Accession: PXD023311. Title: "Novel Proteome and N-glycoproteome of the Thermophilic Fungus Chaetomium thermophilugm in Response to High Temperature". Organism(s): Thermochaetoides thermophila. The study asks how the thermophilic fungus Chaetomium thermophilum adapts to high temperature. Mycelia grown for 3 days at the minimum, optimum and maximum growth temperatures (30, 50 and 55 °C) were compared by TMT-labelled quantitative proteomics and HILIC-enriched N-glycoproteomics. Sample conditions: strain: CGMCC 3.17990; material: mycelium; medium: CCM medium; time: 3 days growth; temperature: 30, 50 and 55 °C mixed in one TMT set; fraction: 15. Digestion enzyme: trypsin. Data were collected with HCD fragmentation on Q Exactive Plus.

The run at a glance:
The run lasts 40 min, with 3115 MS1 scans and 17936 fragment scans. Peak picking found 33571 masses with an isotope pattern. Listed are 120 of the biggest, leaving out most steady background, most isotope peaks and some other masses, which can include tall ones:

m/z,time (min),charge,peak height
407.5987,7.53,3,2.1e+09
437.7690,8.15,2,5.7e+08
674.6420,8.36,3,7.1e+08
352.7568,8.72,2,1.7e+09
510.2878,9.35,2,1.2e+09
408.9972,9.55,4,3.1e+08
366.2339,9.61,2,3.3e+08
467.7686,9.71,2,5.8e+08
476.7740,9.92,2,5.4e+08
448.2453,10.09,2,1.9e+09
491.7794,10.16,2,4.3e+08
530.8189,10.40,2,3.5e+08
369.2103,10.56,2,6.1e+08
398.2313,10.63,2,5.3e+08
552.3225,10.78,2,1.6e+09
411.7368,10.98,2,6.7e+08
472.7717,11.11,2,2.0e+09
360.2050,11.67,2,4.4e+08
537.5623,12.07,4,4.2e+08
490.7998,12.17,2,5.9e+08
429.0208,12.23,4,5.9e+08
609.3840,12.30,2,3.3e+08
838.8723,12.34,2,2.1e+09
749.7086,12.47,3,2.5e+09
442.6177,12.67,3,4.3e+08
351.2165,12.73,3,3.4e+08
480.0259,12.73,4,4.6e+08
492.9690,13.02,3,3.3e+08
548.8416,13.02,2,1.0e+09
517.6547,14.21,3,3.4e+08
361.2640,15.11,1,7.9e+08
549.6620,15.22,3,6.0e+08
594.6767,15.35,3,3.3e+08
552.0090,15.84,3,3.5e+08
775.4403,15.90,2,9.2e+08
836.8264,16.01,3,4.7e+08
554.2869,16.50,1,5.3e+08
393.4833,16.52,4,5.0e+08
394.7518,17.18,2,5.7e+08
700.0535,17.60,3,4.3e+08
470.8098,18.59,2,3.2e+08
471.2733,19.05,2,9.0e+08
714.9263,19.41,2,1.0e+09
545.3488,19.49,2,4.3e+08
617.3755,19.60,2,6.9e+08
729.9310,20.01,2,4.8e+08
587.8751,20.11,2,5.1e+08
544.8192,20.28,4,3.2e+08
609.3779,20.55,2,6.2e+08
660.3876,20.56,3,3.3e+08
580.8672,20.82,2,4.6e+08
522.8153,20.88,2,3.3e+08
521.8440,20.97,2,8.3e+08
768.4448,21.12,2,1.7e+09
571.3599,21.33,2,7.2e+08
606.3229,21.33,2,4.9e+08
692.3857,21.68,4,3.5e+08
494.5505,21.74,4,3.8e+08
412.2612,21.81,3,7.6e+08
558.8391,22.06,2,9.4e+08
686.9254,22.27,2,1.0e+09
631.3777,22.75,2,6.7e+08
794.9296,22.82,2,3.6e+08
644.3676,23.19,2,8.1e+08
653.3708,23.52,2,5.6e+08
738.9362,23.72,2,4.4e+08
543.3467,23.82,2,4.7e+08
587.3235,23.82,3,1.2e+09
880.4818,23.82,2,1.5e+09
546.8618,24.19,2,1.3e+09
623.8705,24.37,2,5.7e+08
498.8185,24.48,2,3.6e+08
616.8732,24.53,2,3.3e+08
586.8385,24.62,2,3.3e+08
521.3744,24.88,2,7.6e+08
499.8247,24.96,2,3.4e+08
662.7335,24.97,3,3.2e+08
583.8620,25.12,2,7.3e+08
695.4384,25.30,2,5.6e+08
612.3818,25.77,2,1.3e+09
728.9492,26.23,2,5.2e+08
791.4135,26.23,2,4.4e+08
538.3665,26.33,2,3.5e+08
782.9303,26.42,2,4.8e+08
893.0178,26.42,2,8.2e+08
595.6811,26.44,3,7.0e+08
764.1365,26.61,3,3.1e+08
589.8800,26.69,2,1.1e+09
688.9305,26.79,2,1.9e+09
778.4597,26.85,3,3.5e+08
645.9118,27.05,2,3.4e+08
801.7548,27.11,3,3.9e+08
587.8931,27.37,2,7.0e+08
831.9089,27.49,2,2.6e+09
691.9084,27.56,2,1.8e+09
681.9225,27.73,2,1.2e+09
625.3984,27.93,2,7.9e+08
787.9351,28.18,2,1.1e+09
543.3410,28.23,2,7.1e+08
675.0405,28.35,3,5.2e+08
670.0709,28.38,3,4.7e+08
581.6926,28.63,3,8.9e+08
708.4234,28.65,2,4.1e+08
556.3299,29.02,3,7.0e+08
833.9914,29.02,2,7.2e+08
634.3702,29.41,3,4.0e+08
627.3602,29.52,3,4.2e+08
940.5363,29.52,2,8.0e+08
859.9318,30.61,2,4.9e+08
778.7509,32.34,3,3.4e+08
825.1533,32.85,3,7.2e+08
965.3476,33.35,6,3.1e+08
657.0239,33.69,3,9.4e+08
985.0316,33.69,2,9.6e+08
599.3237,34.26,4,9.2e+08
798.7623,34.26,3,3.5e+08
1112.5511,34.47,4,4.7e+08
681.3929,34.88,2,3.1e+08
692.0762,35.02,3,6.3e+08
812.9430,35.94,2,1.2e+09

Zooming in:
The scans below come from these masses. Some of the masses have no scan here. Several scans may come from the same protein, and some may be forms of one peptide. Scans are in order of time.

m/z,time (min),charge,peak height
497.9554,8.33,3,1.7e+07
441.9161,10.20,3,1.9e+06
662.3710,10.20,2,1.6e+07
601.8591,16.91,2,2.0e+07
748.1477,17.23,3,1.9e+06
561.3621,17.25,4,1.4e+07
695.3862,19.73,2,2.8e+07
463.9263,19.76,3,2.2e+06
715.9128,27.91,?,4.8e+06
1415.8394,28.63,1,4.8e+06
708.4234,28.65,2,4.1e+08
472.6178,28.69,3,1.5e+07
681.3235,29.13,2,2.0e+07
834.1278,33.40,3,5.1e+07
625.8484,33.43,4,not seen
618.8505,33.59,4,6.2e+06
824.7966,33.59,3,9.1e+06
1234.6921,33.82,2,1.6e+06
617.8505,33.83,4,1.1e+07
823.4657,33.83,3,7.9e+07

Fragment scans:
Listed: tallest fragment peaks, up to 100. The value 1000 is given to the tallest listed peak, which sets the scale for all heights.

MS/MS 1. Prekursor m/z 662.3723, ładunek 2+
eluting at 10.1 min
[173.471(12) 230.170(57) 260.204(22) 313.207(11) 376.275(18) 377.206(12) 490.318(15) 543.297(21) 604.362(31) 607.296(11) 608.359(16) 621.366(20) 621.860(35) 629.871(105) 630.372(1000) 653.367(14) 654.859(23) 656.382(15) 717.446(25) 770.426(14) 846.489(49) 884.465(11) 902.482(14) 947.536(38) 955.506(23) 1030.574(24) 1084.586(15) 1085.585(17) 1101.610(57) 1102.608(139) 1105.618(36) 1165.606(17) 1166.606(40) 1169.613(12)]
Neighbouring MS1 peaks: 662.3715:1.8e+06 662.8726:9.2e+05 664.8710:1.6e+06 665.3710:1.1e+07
Peaks accounted for: 230.17 is tag ion, 376.28 is y(1), 377.21 is b(1), 490.32 is y(2), 543.30 is b(3)-CH4SO, 604.36 is y(3), 607.30 is b(3), 630.37 is prec-CH4SO++, 653.37 is prec-H2O++, 656.38 is b(4)-CH4SO, 717.45 is y(4), 770.43 is b(5)-CH4SO, 846.49 is y(5), 884.47 is b(6)-CH4SO, 947.54 is y(6)
Peptide matches:
#1 [+229.1629]-M[+15.9949]TEINNK[+229.1629]	highly likely, 90%

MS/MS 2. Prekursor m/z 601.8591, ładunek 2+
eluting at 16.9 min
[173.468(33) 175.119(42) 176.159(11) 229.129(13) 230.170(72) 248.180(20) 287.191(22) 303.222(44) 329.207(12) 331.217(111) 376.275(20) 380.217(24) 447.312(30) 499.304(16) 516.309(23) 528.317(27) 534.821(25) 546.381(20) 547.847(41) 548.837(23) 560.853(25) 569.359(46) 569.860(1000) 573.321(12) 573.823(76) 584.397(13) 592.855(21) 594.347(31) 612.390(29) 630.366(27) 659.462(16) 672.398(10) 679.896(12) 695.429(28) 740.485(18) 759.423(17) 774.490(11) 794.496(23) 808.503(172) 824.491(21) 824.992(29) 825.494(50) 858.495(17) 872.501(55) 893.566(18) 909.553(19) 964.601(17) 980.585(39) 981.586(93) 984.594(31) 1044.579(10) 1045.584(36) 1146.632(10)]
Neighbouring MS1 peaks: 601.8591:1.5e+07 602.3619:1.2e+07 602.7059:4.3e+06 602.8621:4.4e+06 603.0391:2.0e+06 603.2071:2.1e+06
Peaks accounted for: 175.12 is y(1), 229.13 is y(2)-NH3, 230.17 is tag ion, 303.22 is a(1), 331.22 is b(1), 499.30 is b(3), 569.86 is prec-CH4SO++, 584.40 is a(4), 592.86 is prec-H2O++, 612.39 is b(4), 695.43 is b(5)-CH4SO, 759.42 is b(5), 794.50 is b(6)-CH4SO, 808.50 is y(8)-CH4SO, 858.50 is b(6), 872.50 is y(8), 893.57 is b(7)-CH4SO, 964.60 is b(8)-CH4SO
Peptide matches:
#1 [+229.1629]-TPALM[+15.9949]VVAR	highly likely, 90%
Likely also present: [+229.1629]-K[+229.1629]VTEDDLVAK[+229.1629], 3+, precursor 602.37. Ions: 376.28 is y(1), 447.31 is y(2), 546.38 is y(3), 659.46 is y(4), 774.49 is y(5), 1146.63 is b(6)

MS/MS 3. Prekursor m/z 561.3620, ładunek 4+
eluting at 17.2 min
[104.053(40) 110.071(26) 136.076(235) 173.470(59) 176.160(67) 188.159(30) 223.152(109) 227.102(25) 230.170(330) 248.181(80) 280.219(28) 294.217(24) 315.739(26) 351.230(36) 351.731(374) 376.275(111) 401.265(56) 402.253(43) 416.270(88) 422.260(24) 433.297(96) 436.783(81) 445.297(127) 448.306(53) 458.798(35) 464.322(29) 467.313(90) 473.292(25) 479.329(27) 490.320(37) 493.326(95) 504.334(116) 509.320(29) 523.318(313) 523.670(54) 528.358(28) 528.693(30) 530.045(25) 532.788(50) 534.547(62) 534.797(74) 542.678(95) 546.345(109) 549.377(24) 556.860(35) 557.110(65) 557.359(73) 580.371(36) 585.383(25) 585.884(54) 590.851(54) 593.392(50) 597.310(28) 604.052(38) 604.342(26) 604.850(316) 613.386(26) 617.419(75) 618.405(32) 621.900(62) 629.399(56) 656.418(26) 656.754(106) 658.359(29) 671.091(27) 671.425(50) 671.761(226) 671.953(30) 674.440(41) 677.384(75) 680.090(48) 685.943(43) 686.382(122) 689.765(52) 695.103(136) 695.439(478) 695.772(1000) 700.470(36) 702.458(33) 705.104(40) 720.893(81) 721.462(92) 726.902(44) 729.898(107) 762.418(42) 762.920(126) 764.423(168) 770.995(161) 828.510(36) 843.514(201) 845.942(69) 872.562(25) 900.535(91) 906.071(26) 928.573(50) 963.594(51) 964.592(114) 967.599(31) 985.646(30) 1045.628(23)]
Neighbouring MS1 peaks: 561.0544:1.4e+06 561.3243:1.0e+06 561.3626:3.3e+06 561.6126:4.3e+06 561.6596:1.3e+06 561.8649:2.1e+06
Peaks accounted for: 230.17 is tag ion, 294.22 is b(1)++, 351.73 is b(2)++, 376.28 is y(1), 401.27 is b(3)++, 416.27 is y(2)-NH3, 433.30 is y(2), 436.78 is b(4)++, 448.31 is b(6)+++, 493.33 is b(5)++, 504.33 is y(3), 542.68 is b(8)+++, 556.86 is prec-H2O++++, 557.11 is prec-NH3++++, 557.36 is prec-NH3++++ M+1, 580.37 is b(9)+++, 604.05 is b(10)+++, 617.42 is y(4), 629.40 is y(7)++, 671.95 is b(6)++, 685.94 is y(8)++, 702.46 is b(2), 721.46 is y(9)++, 771.00 is y(10)++, 828.51 is y(11)++, 872.56 is b(4), 900.54 is y(6), 985.65 is b(5)
Peptide matches:
#1 [+229.1629]-K[+229.1629]DVALK[+229.1629]PE[+57.0215]LAGK[+229.1629]	more likely than not, 70%

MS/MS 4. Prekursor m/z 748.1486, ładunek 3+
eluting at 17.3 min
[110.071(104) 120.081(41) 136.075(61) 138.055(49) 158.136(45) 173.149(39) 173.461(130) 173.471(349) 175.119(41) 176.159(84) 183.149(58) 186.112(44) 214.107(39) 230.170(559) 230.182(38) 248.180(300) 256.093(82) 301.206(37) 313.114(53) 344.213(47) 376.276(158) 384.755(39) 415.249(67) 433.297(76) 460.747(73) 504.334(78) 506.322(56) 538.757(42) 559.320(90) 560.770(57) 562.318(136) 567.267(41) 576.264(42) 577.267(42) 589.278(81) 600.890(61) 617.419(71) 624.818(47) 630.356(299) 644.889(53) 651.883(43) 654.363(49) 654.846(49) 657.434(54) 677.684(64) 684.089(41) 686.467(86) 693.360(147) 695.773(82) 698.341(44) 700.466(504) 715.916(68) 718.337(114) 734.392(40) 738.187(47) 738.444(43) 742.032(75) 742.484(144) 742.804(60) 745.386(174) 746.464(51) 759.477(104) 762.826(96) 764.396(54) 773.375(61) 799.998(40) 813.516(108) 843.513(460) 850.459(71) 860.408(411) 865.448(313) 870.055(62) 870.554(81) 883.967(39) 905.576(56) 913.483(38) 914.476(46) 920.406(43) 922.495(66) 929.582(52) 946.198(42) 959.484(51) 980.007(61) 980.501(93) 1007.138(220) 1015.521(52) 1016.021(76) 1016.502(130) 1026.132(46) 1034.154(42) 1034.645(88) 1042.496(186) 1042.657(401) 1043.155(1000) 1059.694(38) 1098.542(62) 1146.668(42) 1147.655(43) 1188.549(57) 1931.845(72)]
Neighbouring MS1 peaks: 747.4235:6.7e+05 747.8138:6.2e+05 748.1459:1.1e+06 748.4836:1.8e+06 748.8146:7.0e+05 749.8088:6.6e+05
Peaks accounted for: 230.17 is tag ion, 376.28 is y(1), 433.30 is y(2), 504.33 is y(3), 600.89 is y(7)++, 617.42 is y(4), 657.43 is y(8)++, 700.47 is b(6)++, 742.48 is y(10)++, 746.46 is y(5), 759.48 is b(2), 813.52 is b(8)++, 843.51 is y(6), 870.06 is b(9)++, 870.55 is b(9)++ M+1, 905.58 is b(10)++, 929.58 is b(4)
Peptide matches:
#1 [+229.1629]-K[+229.1629]D[+57.0215]VALK[+229.1629]PELAGK[+229.1629]	highly likely, 90%

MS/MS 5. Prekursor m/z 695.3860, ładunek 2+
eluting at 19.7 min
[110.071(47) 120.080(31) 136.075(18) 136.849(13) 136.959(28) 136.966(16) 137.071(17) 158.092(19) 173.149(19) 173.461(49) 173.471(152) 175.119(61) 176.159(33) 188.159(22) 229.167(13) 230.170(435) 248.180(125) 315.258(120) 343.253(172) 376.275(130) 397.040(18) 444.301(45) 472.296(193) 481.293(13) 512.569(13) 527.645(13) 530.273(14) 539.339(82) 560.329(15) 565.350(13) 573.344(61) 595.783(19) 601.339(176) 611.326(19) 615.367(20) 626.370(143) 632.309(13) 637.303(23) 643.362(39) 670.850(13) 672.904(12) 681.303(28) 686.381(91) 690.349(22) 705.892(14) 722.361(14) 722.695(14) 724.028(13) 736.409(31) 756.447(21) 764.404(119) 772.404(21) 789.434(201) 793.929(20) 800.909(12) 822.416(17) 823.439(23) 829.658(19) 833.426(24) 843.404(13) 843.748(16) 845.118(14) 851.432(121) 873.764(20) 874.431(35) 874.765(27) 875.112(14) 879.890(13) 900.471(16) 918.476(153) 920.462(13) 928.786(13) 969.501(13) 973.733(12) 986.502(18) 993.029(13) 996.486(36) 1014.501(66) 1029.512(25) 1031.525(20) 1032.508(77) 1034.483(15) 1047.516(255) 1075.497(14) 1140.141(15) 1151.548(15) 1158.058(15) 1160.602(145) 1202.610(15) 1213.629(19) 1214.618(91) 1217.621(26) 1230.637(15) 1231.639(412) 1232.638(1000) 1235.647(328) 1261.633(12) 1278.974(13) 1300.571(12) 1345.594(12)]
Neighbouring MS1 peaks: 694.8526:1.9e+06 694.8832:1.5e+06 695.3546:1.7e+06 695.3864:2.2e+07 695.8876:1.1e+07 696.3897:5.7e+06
Peaks accounted for: 136.08 is Imm-Y, 230.17 is tag ion, 315.26 is a(1), 343.25 is b(1), 376.28 is y(1), 444.30 is a(2), 472.30 is b(2), 539.34 is y(2), 573.34 is a(3), 601.34 is b(3), 626.37 is y(3), 686.38 is prec-H2O++, 736.41 is a(4), 764.40 is b(4), 772.40 is y(4)-NH3, 789.43 is y(4), 823.44 is a(5), 833.43 is b(5)-H2O, 851.43 is b(5), 900.47 is y(5)-H2O, 918.48 is y(5), 986.50 is a(6), 996.49 is b(6)-H2O, 1014.50 is b(6), 1029.51 is y(6)-H2O, 1047.52 is y(6)
Peptide matches:
#1 [+229.1629]-LEEYSYK[+229.1629]	almost certain, 99%

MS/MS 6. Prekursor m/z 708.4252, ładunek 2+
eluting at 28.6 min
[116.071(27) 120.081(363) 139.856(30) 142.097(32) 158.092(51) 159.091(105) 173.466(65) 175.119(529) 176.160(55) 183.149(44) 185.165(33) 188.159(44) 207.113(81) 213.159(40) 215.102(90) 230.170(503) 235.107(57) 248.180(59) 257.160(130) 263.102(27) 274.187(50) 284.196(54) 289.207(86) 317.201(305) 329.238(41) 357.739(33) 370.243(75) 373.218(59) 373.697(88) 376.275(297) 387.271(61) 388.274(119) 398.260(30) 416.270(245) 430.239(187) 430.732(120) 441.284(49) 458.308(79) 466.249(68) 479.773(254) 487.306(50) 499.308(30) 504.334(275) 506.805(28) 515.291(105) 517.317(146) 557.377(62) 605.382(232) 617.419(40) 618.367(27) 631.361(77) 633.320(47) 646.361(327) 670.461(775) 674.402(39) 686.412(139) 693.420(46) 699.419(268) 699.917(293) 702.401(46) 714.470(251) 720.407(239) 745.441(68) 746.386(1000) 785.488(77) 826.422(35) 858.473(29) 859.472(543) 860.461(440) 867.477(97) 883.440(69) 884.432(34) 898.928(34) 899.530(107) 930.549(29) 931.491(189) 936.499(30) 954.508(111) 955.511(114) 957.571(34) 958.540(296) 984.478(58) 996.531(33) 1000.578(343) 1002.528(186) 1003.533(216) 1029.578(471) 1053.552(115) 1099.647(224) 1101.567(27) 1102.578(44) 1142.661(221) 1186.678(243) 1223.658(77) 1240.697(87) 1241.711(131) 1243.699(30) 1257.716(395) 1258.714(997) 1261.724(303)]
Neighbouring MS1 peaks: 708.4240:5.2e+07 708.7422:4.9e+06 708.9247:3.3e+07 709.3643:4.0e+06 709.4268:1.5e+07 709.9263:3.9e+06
Peaks accounted for: 158.09 is y(1)-NH3, 175.12 is y(1), 185.17 is LV-CO internal, 213.16 is LV internal, 230.17 is tag ion, 257.16 is y(2)-NH3, 274.19 is y(2), 284.20 is LVA internal, 289.21 is a(1), 317.20 is b(1), 370.24 is y(3)-NH3, 387.27 is y(3), 388.27 is a(2), 398.26 is b(2)-H2O, 416.27 is b(2), 441.28 is y(4)-NH3, 458.31 is y(4), 499.31 is b(3)-H2O, 517.32 is b(3), 557.38 is y(5), 631.36 is b(4), 670.46 is y(6), 699.42 is prec-H2O++, 699.92 is prec-NH3++, 746.39 is b(5), 785.49 is y(7), 859.47 is b(6), 899.53 is y(8), 930.55 is a(7), 958.54 is b(7), 1000.58 is y(9), 1029.58 is b(8), 1099.65 is y(10), 1142.66 is b(9)
Peptide matches:
#1 [+229.1629]-SVTNDLVALVR	almost certain, 99%

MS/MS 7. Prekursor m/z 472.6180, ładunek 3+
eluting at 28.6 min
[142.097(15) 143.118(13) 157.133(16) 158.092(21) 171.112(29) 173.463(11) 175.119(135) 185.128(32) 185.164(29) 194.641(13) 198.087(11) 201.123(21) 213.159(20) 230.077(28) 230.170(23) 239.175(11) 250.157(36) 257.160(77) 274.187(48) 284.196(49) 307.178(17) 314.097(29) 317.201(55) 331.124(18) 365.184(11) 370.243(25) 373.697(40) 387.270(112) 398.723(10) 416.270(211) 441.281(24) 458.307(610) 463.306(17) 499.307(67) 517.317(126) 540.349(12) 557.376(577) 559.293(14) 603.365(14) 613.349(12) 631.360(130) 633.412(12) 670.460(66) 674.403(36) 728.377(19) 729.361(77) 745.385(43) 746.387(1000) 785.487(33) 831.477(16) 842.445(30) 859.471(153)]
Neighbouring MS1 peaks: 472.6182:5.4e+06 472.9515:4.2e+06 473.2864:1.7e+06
The same neutral mass as scan 6, in a different charge state and at about the same time. Recurring here: that scan's b(6), y(1), y(2), y(3), y(4), y(5), y(6) and y(7).
Peaks accounted for: 143.12 is VA-CO internal, 157.13 is AL-CO internal, 158.09 is y(1)-NH3, 171.11 is VA internal, 175.12 is y(1), 185.13 is AL internal, 185.16 is LV-CO internal, 201.12 is VT internal, 213.16 is LV internal, 230.08 is ND internal, 230.17 is tag ion, 257.16 is y(2)-NH3, 274.19 is y(2), 284.20 is LVA internal, 317.20 is b(1), 331.12 is TND internal, 370.24 is y(3)-NH3, 387.27 is y(3), 416.27 is b(2), 441.28 is y(4)-NH3, 458.31 is y(4), 499.31 is b(3)-H2O, 517.32 is b(3), 540.35 is y(5)-NH3, 557.38 is y(5), 603.37 is a(4), 613.35 is b(4)-H2O, 631.36 is b(4), 670.46 is y(6), 728.38 is b(5)-H2O, 729.36 is b(5)-NH3, 746.39 is b(5), 785.49 is y(7), 831.48 is a(6), 842.45 is b(6)-NH3, 859.47 is b(6)
Peptide matches:
#1 [+229.1629]-SVTNDLVALVR	almost certain, 99%

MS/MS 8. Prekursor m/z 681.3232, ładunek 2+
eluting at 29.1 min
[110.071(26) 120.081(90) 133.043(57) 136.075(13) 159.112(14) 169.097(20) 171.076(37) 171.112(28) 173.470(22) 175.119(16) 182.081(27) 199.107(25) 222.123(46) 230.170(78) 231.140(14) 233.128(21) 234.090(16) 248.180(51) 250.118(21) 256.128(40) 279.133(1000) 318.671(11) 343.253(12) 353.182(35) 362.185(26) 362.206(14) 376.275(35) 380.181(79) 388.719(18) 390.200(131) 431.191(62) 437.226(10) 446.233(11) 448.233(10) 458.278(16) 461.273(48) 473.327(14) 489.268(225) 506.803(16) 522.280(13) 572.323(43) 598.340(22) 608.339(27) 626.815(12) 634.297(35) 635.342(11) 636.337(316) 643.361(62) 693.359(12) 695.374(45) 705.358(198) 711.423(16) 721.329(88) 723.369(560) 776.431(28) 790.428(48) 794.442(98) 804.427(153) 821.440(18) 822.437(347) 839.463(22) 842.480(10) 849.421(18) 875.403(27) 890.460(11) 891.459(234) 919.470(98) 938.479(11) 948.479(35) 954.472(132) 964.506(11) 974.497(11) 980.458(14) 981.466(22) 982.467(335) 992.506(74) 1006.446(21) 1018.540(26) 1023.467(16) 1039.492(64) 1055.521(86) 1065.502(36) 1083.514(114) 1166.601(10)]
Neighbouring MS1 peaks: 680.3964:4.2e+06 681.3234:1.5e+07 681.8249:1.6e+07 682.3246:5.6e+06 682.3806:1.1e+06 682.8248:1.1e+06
Peaks accounted for: 120.08 is Imm-F, 133.04 is Imm-C(cam), 136.08 is Imm-Y, 171.11 is TP-CO internal, 182.08 is y(1), 199.11 is TP internal, 230.17 is tag ion, 279.13 is y(2), 362.21 is a(1), 380.18 is y(3), 390.20 is b(1), 461.27 is a(2), 489.27 is b(2), 608.34 is a(3), 636.34 is b(3), 695.37 is a(4), 705.36 is b(4)-H2O, 723.37 is b(4), 794.44 is a(5), 804.43 is b(5)-H2O, 822.44 is b(5), 954.47 is a(6), 982.47 is b(6), 1055.52 is a(7), 1065.50 is b(7)-H2O, 1083.51 is b(7)
Peptide matches:
#1 [+229.1629]-C[+57.0215]VFSVC[+57.0215]TPY	almost certain, 99%

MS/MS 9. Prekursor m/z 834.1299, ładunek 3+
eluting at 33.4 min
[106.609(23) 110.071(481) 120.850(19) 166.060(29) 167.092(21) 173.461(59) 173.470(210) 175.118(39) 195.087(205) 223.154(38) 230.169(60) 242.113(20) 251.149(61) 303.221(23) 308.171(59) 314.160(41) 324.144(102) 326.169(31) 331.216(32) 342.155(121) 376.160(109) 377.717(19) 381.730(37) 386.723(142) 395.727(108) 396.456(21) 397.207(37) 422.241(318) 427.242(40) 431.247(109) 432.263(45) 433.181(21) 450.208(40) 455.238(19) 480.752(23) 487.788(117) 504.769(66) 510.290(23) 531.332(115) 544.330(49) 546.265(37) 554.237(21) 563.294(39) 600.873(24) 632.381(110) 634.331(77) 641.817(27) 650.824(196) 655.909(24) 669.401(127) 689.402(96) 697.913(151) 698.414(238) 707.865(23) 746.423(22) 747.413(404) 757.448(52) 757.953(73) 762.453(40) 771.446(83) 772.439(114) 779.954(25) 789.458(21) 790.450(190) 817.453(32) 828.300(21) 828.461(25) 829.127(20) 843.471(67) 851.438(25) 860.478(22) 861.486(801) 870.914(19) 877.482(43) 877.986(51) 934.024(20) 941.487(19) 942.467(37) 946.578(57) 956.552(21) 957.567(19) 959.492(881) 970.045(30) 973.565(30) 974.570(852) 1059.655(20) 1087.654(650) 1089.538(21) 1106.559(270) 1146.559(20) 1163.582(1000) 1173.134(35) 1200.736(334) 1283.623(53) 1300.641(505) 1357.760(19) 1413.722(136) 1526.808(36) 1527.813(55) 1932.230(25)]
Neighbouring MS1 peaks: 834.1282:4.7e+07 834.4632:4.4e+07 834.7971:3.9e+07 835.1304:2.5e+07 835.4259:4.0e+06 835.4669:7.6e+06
Peaks accounted for: 110.07 is Imm-H, 167.09 is HG-CO internal, 175.12 is y(1), 195.09 is HG internal, 223.15 is IH-CO internal, 230.17 is tag ion, 251.15 is IH internal, 303.22 is a(1), 308.17 is IHG internal, 326.17 is PDL internal, 331.22 is b(1), 342.16 is HGF internal, 376.16 is y(2)-NH3, 397.21 is PDLA internal, 432.26 is b(2), 433.18 is y(3)-NH3, 450.21 is y(3), 455.24 is IHGF internal, 510.29 is PDLAL internal, 531.33 is b(3), 546.27 is y(4)-NH3, 563.29 is y(4), 632.38 is b(4), 634.33 is y(5), 641.82 is y(11)-H2O++, 650.82 is y(11)++, 669.40 is b(11)++, 689.40 is b(5), 697.91 is b(12)++, 698.41 is b(12)++ M+1, 747.41 is y(6), 762.45 is a(6), 771.45 is b(13)++, 772.44 is b(6)-H2O, 790.45 is b(6), 828.46 is prec-NH3+++, 843.47 is b(7)-H2O, 861.49 is b(7), 877.48 is b(15)++, 877.99 is b(15)++ M+1, 934.02 is b(16)++, 941.49 is y(8)-H2O, 942.47 is y(8)-NH3, 946.58 is a(8), 956.55 is b(8)-H2O, 959.49 is y(8), 974.57 is b(8), 1059.66 is a(9), 1087.65 is b(9), 1089.54 is y(9)-NH3, 1106.56 is y(9), 1146.56 is y(10)-NH3, 1163.58 is y(10), 1200.74 is b(10), 1283.62 is y(11)-NH3, 1300.64 is y(11), 1413.72 is y(12), 1526.81 is y(13), 1527.81 is y(13) M+1
Peptide matches:
#1 [+229.1629]-TTVTGTALLIHGFPDLALGW[+31.9898]R	highly likely, 90%

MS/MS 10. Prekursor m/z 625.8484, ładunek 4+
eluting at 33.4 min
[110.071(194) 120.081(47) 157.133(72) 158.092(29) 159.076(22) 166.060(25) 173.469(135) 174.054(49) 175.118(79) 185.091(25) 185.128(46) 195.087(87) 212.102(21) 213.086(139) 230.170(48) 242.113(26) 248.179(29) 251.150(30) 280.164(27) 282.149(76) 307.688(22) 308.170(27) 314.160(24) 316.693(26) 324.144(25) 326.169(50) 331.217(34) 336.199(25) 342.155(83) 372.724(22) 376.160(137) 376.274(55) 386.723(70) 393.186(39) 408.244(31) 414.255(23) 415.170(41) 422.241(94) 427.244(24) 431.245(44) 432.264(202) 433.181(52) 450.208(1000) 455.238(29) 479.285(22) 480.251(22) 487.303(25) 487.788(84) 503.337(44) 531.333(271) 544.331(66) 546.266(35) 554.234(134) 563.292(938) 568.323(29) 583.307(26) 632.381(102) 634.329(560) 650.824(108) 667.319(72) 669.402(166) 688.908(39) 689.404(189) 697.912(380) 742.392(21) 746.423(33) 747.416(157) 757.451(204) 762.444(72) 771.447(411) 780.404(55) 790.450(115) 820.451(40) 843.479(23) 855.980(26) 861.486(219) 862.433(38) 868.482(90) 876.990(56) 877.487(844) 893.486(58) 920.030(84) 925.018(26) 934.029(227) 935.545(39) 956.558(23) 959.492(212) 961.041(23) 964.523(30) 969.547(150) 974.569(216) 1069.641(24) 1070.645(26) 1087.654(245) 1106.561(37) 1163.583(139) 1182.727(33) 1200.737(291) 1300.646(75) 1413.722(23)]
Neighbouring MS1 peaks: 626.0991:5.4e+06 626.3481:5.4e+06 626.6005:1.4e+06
Same neutral mass as scan 9, at another charge and at about the same time. The peaks in common include scan 9's y(5), y(6), y(8), y(9), y(10), y(11), y(11)++ and y(12).
Peaks accounted for: 110.07 is Imm-H, 120.08 is Imm-F, 157.13 is AL-CO internal, 158.09 is y(1)-NH3, 159.08 is TG internal, 175.12 is y(1), 185.09 is PD-CO internal, 185.13 is AL internal, 195.09 is HG internal, 213.09 is PD internal, 230.17 is tag ion, 251.15 is IH internal, 282.15 is y(4)++, 308.17 is IHG internal, 326.17 is PDL internal, 331.22 is b(1), 342.16 is HGF internal, 376.16 is y(2)-NH3, 393.19 is y(2), 414.26 is b(2)-H2O, 432.26 is b(2), 433.18 is y(3)-NH3, 450.21 is y(3), 455.24 is IHGF internal, 480.25 is y(8)++, 503.34 is a(3), 531.33 is b(3), 546.27 is y(4)-NH3, 563.29 is y(4), 632.38 is b(4), 634.33 is y(5), 650.82 is y(11)++, 669.40 is b(11)++, 688.91 is b(12)-H2O++, 689.40 is b(5), 697.91 is b(12)++, 747.42 is y(6), 762.44 is b(13)-H2O++, 771.45 is b(13)++, 790.45 is b(6), 820.45 is y(14)++, 843.48 is b(7)-H2O, 861.49 is b(7), 862.43 is y(7), 868.48 is b(15)-H2O++, 877.49 is b(15)++, 925.02 is b(16)-H2O++, 934.03 is b(16)++, 956.56 is b(8)-H2O, 959.49 is y(8), 969.55 is b(17)++, 974.57 is b(8), 1069.64 is b(9)-H2O, 1070.65 is b(9)-H2O M+1, 1087.65 is b(9), 1106.56 is y(9), 1163.58 is y(10), 1182.73 is b(10)-H2O, 1200.74 is b(10), 1300.65 is y(11), 1413.72 is y(12)
Peptide matches:
#1 [+229.1629]-TTVTGTALLIHGFPDLALGW[+31.9898]R	highly likely, 90%

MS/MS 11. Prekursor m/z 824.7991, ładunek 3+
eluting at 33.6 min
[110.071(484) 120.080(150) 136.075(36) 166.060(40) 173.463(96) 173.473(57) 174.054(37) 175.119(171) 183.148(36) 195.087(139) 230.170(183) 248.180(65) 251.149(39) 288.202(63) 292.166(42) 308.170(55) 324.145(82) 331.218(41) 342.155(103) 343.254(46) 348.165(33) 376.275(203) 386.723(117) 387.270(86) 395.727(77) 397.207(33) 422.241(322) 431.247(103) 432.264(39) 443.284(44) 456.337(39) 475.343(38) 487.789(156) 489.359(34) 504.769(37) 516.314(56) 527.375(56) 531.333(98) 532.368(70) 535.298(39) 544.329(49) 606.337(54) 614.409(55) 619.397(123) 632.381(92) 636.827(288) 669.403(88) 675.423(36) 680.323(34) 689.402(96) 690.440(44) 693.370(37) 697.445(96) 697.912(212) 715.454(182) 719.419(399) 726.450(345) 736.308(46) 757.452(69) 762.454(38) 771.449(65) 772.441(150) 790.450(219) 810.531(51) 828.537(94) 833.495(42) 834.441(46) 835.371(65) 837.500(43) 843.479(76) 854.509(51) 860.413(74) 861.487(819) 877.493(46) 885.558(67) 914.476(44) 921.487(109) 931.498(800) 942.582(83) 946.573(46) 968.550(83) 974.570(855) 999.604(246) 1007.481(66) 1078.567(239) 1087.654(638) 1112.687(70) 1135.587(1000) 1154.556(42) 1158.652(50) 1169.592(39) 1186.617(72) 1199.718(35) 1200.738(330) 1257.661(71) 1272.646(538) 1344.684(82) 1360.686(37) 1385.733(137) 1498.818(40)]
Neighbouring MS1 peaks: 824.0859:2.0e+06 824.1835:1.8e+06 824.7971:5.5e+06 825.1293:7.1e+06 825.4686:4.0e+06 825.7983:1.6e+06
Against scan 10, the neutral mass is about 27.99 Da lighter. Shared peaks include that scan's b(8), b(9), b(10), b(11)++, b(12)++, b(13)++, b(15)++ and y(1). Moved by the same mass: scan 10's y(4) to 535.30, y(5) to 606.34, y(6) to 719.42, y(7) to 834.44, y(8) to 931.50.
Peaks accounted for: 110.07 is Imm-H, 120.08 is Imm-F, 175.12 is y(1), 195.09 is HG internal, 230.17 is tag ion, 251.15 is IH internal, 308.17 is IHG internal, 331.22 is b(1), 342.16 is HGF internal, 348.17 is y(2)-NH3, 397.21 is PDLA internal, 432.26 is b(2), 531.33 is b(3), 535.30 is y(4), 606.34 is y(5), 632.38 is b(4), 636.83 is y(11)++, 669.40 is b(11)++, 689.40 is b(5), 693.37 is y(12)++, 697.91 is b(12)++, 719.42 is y(6), 762.45 is a(6), 771.45 is b(13)++, 772.44 is b(6)-H2O, 790.45 is b(6), 833.50 is a(7), 834.44 is y(7), 843.48 is b(7)-H2O, 861.49 is b(7), 877.49 is b(15)++, 914.48 is y(8)-NH3, 931.50 is y(8), 946.57 is a(8), 974.57 is b(8), 1078.57 is y(9), 1087.65 is b(9), 1135.59 is y(10), 1200.74 is b(10), 1272.65 is y(11), 1385.73 is y(12), 1498.82 is y(13)
Peptide matches:
#1 [+229.1629]-TTVTGTALLIHGFPDLALGW[+3.9949]R	highly likely, 90%

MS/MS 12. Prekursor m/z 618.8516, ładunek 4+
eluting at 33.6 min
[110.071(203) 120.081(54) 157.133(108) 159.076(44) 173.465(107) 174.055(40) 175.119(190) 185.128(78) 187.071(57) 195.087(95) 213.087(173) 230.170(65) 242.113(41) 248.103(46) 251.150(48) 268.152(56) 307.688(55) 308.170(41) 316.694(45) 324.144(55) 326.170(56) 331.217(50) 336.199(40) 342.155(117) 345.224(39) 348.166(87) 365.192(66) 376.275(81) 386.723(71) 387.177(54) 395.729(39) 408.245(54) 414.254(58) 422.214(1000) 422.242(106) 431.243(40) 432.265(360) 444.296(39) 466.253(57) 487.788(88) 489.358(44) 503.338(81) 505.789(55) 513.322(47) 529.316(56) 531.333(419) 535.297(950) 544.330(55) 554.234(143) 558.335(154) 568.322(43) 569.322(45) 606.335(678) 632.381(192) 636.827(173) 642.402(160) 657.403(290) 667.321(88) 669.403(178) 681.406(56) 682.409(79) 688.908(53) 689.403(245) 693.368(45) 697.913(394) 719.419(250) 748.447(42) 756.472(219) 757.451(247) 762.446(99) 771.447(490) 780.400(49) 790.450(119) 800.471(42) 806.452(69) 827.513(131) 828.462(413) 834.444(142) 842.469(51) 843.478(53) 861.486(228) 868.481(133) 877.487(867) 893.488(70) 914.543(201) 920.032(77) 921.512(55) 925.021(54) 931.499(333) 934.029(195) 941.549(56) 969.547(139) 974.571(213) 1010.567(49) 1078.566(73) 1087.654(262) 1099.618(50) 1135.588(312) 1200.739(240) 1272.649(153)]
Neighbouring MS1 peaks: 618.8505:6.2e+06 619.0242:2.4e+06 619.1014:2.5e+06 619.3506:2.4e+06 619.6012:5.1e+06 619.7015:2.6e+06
Same neutral mass as scan 11, at another charge and at about the same time. Shared peaks include that scan's y(6), y(7), y(8), y(9), y(10), y(11), y(11)++ and y(12)++.
Peaks accounted for: 110.07 is Imm-H, 120.08 is Imm-F, 157.13 is AL-CO internal, 159.08 is TG internal, 175.12 is y(1), 185.13 is AL internal, 195.09 is HG internal, 213.09 is PD internal, 230.17 is tag ion, 248.10 is GW[+3.9949] internal, 251.15 is IH internal, 268.15 is y(4)++, 308.17 is IHG internal, 326.17 is PDL internal, 331.22 is b(1), 342.16 is HGF internal, 348.17 is y(2)-NH3, 365.19 is y(2), 414.25 is b(2)-H2O, 422.21 is y(3), 432.27 is b(2), 466.25 is y(8)++, 503.34 is a(3), 513.32 is b(3)-H2O, 531.33 is b(3), 535.30 is y(4), 606.34 is y(5), 632.38 is b(4), 636.83 is y(11)++, 669.40 is b(11)++, 688.91 is b(12)-H2O++, 689.40 is b(5), 693.37 is y(12)++, 697.91 is b(12)++, 719.42 is y(6), 762.45 is b(13)-H2O++, 771.45 is b(13)++, 790.45 is b(6), 806.45 is y(14)++, 834.44 is y(7), 843.48 is b(7)-H2O, 861.49 is b(7), 868.48 is b(15)-H2O++, 877.49 is b(15)++, 925.02 is b(16)-H2O++, 931.50 is y(8), 934.03 is b(16)++, 969.55 is b(17)++, 974.57 is b(8), 1078.57 is y(9), 1087.65 is b(9), 1135.59 is y(10), 1200.74 is b(10), 1272.65 is y(11)
Peptide matches:
#1 [+229.1629]-TTVTGTALLIHGFPDLALGW[+3.9949]R	highly likely, 90%

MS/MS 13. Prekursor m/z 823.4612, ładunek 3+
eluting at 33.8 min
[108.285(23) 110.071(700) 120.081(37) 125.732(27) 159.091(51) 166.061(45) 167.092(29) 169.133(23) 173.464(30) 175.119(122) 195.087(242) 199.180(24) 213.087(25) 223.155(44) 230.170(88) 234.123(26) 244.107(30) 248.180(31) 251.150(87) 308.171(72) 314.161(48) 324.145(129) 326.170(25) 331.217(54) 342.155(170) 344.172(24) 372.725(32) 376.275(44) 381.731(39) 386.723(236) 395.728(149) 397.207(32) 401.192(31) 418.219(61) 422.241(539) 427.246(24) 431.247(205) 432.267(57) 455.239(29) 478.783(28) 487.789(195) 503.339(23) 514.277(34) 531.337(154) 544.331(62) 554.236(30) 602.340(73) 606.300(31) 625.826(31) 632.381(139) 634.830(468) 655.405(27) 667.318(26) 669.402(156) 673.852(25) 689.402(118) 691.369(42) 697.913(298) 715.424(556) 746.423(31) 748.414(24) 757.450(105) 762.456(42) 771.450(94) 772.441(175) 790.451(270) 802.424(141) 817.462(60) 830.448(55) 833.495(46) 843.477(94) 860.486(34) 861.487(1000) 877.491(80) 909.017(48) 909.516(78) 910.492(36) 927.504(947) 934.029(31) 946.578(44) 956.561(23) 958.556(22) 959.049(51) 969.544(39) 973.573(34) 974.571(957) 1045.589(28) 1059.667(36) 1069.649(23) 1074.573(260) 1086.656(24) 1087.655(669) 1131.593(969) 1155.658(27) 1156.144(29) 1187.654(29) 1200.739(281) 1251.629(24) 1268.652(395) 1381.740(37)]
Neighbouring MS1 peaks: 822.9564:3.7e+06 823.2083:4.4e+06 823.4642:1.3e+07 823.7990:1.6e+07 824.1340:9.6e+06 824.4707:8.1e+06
Compared with scan 11, the neutral mass is about 4.01 Da lighter. The peaks in common include that scan's b(8), b(9), b(10), b(11)++, b(12)++, b(13)++, b(15)++ and y(1). Moved by the same mass, divided by the ion's charge: scan 11's y(8) to 927.50, y(9) to 1074.57, y(10) to 1131.59, y(11) to 1268.65, y(11)++ to 634.83.
Peaks accounted for: 110.07 is Imm-H, 120.08 is Imm-F, 159.09 is Imm-W, 167.09 is HG-CO internal, 175.12 is y(1), 195.09 is HG internal, 213.09 is PD internal, 223.16 is IH-CO internal, 230.17 is tag ion, 244.11 is GW internal, 251.15 is IH internal, 308.17 is IHG internal, 326.17 is PDL internal, 331.22 is b(1), 342.16 is HGF internal, 344.17 is y(2)-NH3, 397.21 is PDLA internal, 401.19 is y(3)-NH3, 418.22 is y(3), 432.27 is b(2), 455.24 is IHGF internal, 503.34 is a(3), 514.28 is y(4)-NH3, 531.34 is b(3), 602.34 is y(5), 625.83 is y(11)-H2O++, 632.38 is b(4), 634.83 is y(11)++, 669.40 is b(11)++, 689.40 is b(5), 691.37 is y(12)++, 697.91 is b(12)++, 715.42 is y(6), 762.46 is a(6), 771.45 is b(13)++, 772.44 is b(6)-H2O, 790.45 is b(6), 817.46 is prec-H2O+++, 830.45 is y(7), 833.50 is a(7), 843.48 is b(7)-H2O, 861.49 is b(7), 877.49 is b(15)++, 927.50 is y(8), 934.03 is b(16)++, 946.58 is a(8), 956.56 is b(8)-H2O, 969.54 is b(17)++, 974.57 is b(8), 1045.59 is b(19)-H2O++, 1059.67 is a(9), 1069.65 is b(9)-H2O, 1074.57 is y(9), 1087.66 is b(9), 1131.59 is y(10), 1200.74 is b(10), 1251.63 is y(11)-NH3, 1268.65 is y(11), 1381.74 is y(12)
Peptide matches:
#1 [+229.1629]-TTVTGTALLIHGFPDLALGWR	highly likely, 90%

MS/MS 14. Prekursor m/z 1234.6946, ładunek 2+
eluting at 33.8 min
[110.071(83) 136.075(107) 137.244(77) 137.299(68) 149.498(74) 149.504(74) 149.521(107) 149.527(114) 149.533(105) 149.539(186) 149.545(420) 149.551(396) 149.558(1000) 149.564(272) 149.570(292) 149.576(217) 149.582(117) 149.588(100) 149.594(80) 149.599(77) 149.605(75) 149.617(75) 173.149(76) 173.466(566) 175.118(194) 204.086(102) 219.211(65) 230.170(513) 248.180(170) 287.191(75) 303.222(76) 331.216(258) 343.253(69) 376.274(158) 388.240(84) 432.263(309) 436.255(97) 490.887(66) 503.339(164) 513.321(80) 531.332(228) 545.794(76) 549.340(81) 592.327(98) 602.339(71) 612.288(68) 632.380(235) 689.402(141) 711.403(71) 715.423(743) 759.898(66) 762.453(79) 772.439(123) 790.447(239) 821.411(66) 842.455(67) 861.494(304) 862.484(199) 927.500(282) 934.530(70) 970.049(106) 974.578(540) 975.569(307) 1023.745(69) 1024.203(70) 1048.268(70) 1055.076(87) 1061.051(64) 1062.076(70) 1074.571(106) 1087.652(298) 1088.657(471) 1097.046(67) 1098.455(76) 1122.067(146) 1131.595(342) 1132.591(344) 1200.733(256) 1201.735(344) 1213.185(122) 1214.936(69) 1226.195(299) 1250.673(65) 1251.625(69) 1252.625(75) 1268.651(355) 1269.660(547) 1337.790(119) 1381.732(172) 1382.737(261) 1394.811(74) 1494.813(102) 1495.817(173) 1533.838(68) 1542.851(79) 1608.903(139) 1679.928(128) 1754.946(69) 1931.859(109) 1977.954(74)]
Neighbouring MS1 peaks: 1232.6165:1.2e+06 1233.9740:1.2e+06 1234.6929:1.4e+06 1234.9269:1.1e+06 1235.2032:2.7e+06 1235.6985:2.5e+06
Same neutral mass as scan 13, at another charge and at about the same time. Shared peaks include that scan's y(1), y(5), y(6), y(8), y(9), y(10), y(11) and y(12).
Peaks accounted for: 110.07 is Imm-H, 175.12 is y(1), 230.17 is tag ion, 303.22 is a(1), 331.22 is b(1), 432.26 is b(2), 503.34 is a(3), 513.32 is b(3)-H2O, 531.33 is b(3), 602.34 is y(5), 632.38 is b(4), 689.40 is b(5), 715.42 is y(6), 762.45 is a(6), 772.44 is b(6)-H2O, 790.45 is b(6), 927.50 is y(8), 974.58 is b(8), 1074.57 is y(9), 1087.65 is b(9), 1131.60 is y(10), 1132.59 is y(10) M+1, 1200.73 is b(10), 1201.74 is b(10) M+1, 1251.63 is y(11)-NH3, 1252.63 is y(11)-NH3 M+1, 1268.65 is y(11), 1269.66 is y(11) M+1, 1337.79 is b(11), 1381.73 is y(12), 1382.74 is y(12) M+1, 1394.81 is b(12), 1494.81 is y(13), 1495.82 is y(13) M+1
Peptide matches:
#1 [+229.1629]-TTVTGTALLIHGFPDLALGWR	almost certain, 99%

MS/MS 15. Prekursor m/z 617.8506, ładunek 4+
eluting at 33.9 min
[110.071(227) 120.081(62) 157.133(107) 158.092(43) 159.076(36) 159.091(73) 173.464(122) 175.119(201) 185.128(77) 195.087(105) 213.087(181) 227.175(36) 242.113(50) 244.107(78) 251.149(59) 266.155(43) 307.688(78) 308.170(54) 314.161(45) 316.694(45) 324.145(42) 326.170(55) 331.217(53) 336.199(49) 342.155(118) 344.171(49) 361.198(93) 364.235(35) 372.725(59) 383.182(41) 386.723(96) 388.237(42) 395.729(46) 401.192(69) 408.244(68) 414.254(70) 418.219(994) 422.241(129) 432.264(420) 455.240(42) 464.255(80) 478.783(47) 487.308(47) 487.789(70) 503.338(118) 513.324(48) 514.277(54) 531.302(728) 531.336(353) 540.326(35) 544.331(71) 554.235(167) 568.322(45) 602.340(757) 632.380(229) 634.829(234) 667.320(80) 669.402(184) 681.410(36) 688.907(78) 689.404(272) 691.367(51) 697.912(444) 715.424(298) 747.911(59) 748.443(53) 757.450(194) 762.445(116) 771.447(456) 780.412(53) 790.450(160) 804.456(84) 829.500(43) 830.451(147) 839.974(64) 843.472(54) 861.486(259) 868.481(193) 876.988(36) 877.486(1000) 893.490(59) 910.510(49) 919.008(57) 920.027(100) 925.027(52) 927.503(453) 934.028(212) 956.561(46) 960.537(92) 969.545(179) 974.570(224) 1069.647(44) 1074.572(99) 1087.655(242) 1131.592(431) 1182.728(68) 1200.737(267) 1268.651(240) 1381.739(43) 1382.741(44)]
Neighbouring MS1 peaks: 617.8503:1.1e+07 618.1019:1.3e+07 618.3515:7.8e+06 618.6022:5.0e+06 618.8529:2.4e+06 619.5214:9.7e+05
The same neutral mass as scan 14, at another charge and at about the same time. Shared peaks include scan 14's y(1), y(5), y(6), y(8), y(9), y(10), y(11) and y(12).
Peaks accounted for: 110.07 is Imm-H, 120.08 is Imm-F, 157.13 is AL-CO internal, 158.09 is y(1)-NH3, 159.08 is TG internal, 159.09 is Imm-W, 175.12 is y(1), 185.13 is AL internal, 195.09 is HG internal, 213.09 is PD internal, 227.18 is LL internal, 244.11 is GW internal, 251.15 is IH internal, 266.16 is y(4)++, 308.17 is IHG internal, 326.17 is PDL internal, 331.22 is b(1), 342.16 is HGF internal, 344.17 is y(2)-NH3, 361.20 is y(2), 364.24 is LIH internal, 401.19 is y(3)-NH3, 414.25 is b(2)-H2O, 418.22 is y(3), 432.26 is b(2), 455.24 is IHGF internal, 464.26 is y(8)++, 503.34 is a(3), 513.32 is b(3)-H2O, 514.28 is y(4)-NH3, 531.30 is y(4), 531.34 is b(3), 602.34 is y(5), 632.38 is b(4), 634.83 is y(11)++, 669.40 is b(11)++, 688.91 is b(12)-H2O++, 689.40 is b(5), 691.37 is y(12)++, 697.91 is b(12)++, 715.42 is y(6), 747.91 is y(13)++, 762.45 is b(13)-H2O++, 771.45 is b(13)++, 790.45 is b(6), 804.46 is y(14)++, 830.45 is y(7), 839.97 is y(15)++, 843.47 is b(7)-H2O, 861.49 is b(7), 868.48 is b(15)-H2O++, 877.49 is b(15)++, 919.01 is y(17)++, 925.03 is b(16)-H2O++, 927.50 is y(8), 934.03 is b(16)++, 956.56 is b(8)-H2O, 960.54 is b(17)-H2O++, 969.55 is b(17)++, 974.57 is b(8), 1069.65 is b(9)-H2O, 1074.57 is y(9), 1087.66 is b(9), 1131.59 is y(10), 1182.73 is b(10)-H2O, 1200.74 is b(10), 1268.65 is y(11), 1381.74 is y(12), 1382.74 is y(12) M+1
Peptide matches:
#1 [+229.1629]-TTVTGTALLIHGFPDLALGWR	almost certain, 99%

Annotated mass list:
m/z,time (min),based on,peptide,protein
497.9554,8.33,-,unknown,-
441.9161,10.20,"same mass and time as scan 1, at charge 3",[+229.1629]-M[+15.9949]TEINNK[+229.1629],AB hydrolase-1 domain-containing protein (G0S5L4)
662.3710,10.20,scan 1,[+229.1629]-M[+15.9949]TEINNK[+229.1629],AB hydrolase-1 domain-containing protein (G0S5L4)
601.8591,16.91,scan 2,[+229.1629]-TPALM[+15.9949]VVAR,AB hydrolase-1 domain-containing protein (G0S5L4)
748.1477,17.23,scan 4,[+229.1629]-K[+229.1629]D[+57.0215]VALK[+229.1629]PELAGK[+229.1629],AB hydrolase-1 domain-containing protein (G0S5L4)
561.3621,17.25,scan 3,[+229.1629]-K[+229.1629]DVALK[+229.1629]PE[+57.0215]LAGK[+229.1629] (uncertain),"AB hydrolase-1 domain-containing protein (G0S5L4), if the peptide is right"
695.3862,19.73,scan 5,[+229.1629]-LEEYSYK[+229.1629],AB hydrolase-1 domain-containing protein (G0S5L4)
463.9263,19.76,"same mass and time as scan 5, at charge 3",[+229.1629]-LEEYSYK[+229.1629],AB hydrolase-1 domain-containing protein (G0S5L4)
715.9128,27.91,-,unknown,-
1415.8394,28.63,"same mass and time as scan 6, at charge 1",[+229.1629]-SVTNDLVALVR,AB hydrolase-1 domain-containing protein (G0S5L4)
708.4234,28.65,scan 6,[+229.1629]-SVTNDLVALVR,AB hydrolase-1 domain-containing protein (G0S5L4)
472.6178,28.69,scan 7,[+229.1629]-SVTNDLVALVR,AB hydrolase-1 domain-containing protein (G0S5L4)
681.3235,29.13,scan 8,[+229.1629]-C[+57.0215]VFSVC[+57.0215]TPY,AB hydrolase-1 domain-containing protein (G0S5L4)
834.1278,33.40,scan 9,[+229.1629]-TTVTGTALLIHGFPDLALGW[+31.9898]R,AB hydrolase-1 domain-containing protein (G0S5L4)
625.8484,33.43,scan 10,[+229.1629]-TTVTGTALLIHGFPDLALGW[+31.9898]R,AB hydrolase-1 domain-containing protein (G0S5L4)
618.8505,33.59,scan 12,[+229.1629]-TTVTGTALLIHGFPDLALGW[+3.9949]R,AB hydrolase-1 domain-containing protein (G0S5L4)
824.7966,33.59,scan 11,[+229.1629]-TTVTGTALLIHGFPDLALGW[+3.9949]R,AB hydrolase-1 domain-containing protein (G0S5L4)
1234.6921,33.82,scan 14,[+229.1629]-TTVTGTALLIHGFPDLALGWR,AB hydrolase-1 domain-containing protein (G0S5L4)
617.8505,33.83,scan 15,[+229.1629]-TTVTGTALLIHGFPDLALGWR,AB hydrolase-1 domain-containing protein (G0S5L4)
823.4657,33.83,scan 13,[+229.1629]-TTVTGTALLIHGFPDLALGWR,AB hydrolase-1 domain-containing protein (G0S5L4)

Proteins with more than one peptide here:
- Scans 1, 2, 4, 5, 6, 7, 8, 9, 10, 11, 12, 13, 14 and 15: 7 peptides of AB hydrolase-1 domain-containing protein (CTHT_0024670, G0S5L4, Chaetomium thermophilum). These scans cover residues 105-125, 152-169, 210-218, 338-344 and 359-379 of its 428 residues. Scan 3 may belong here too.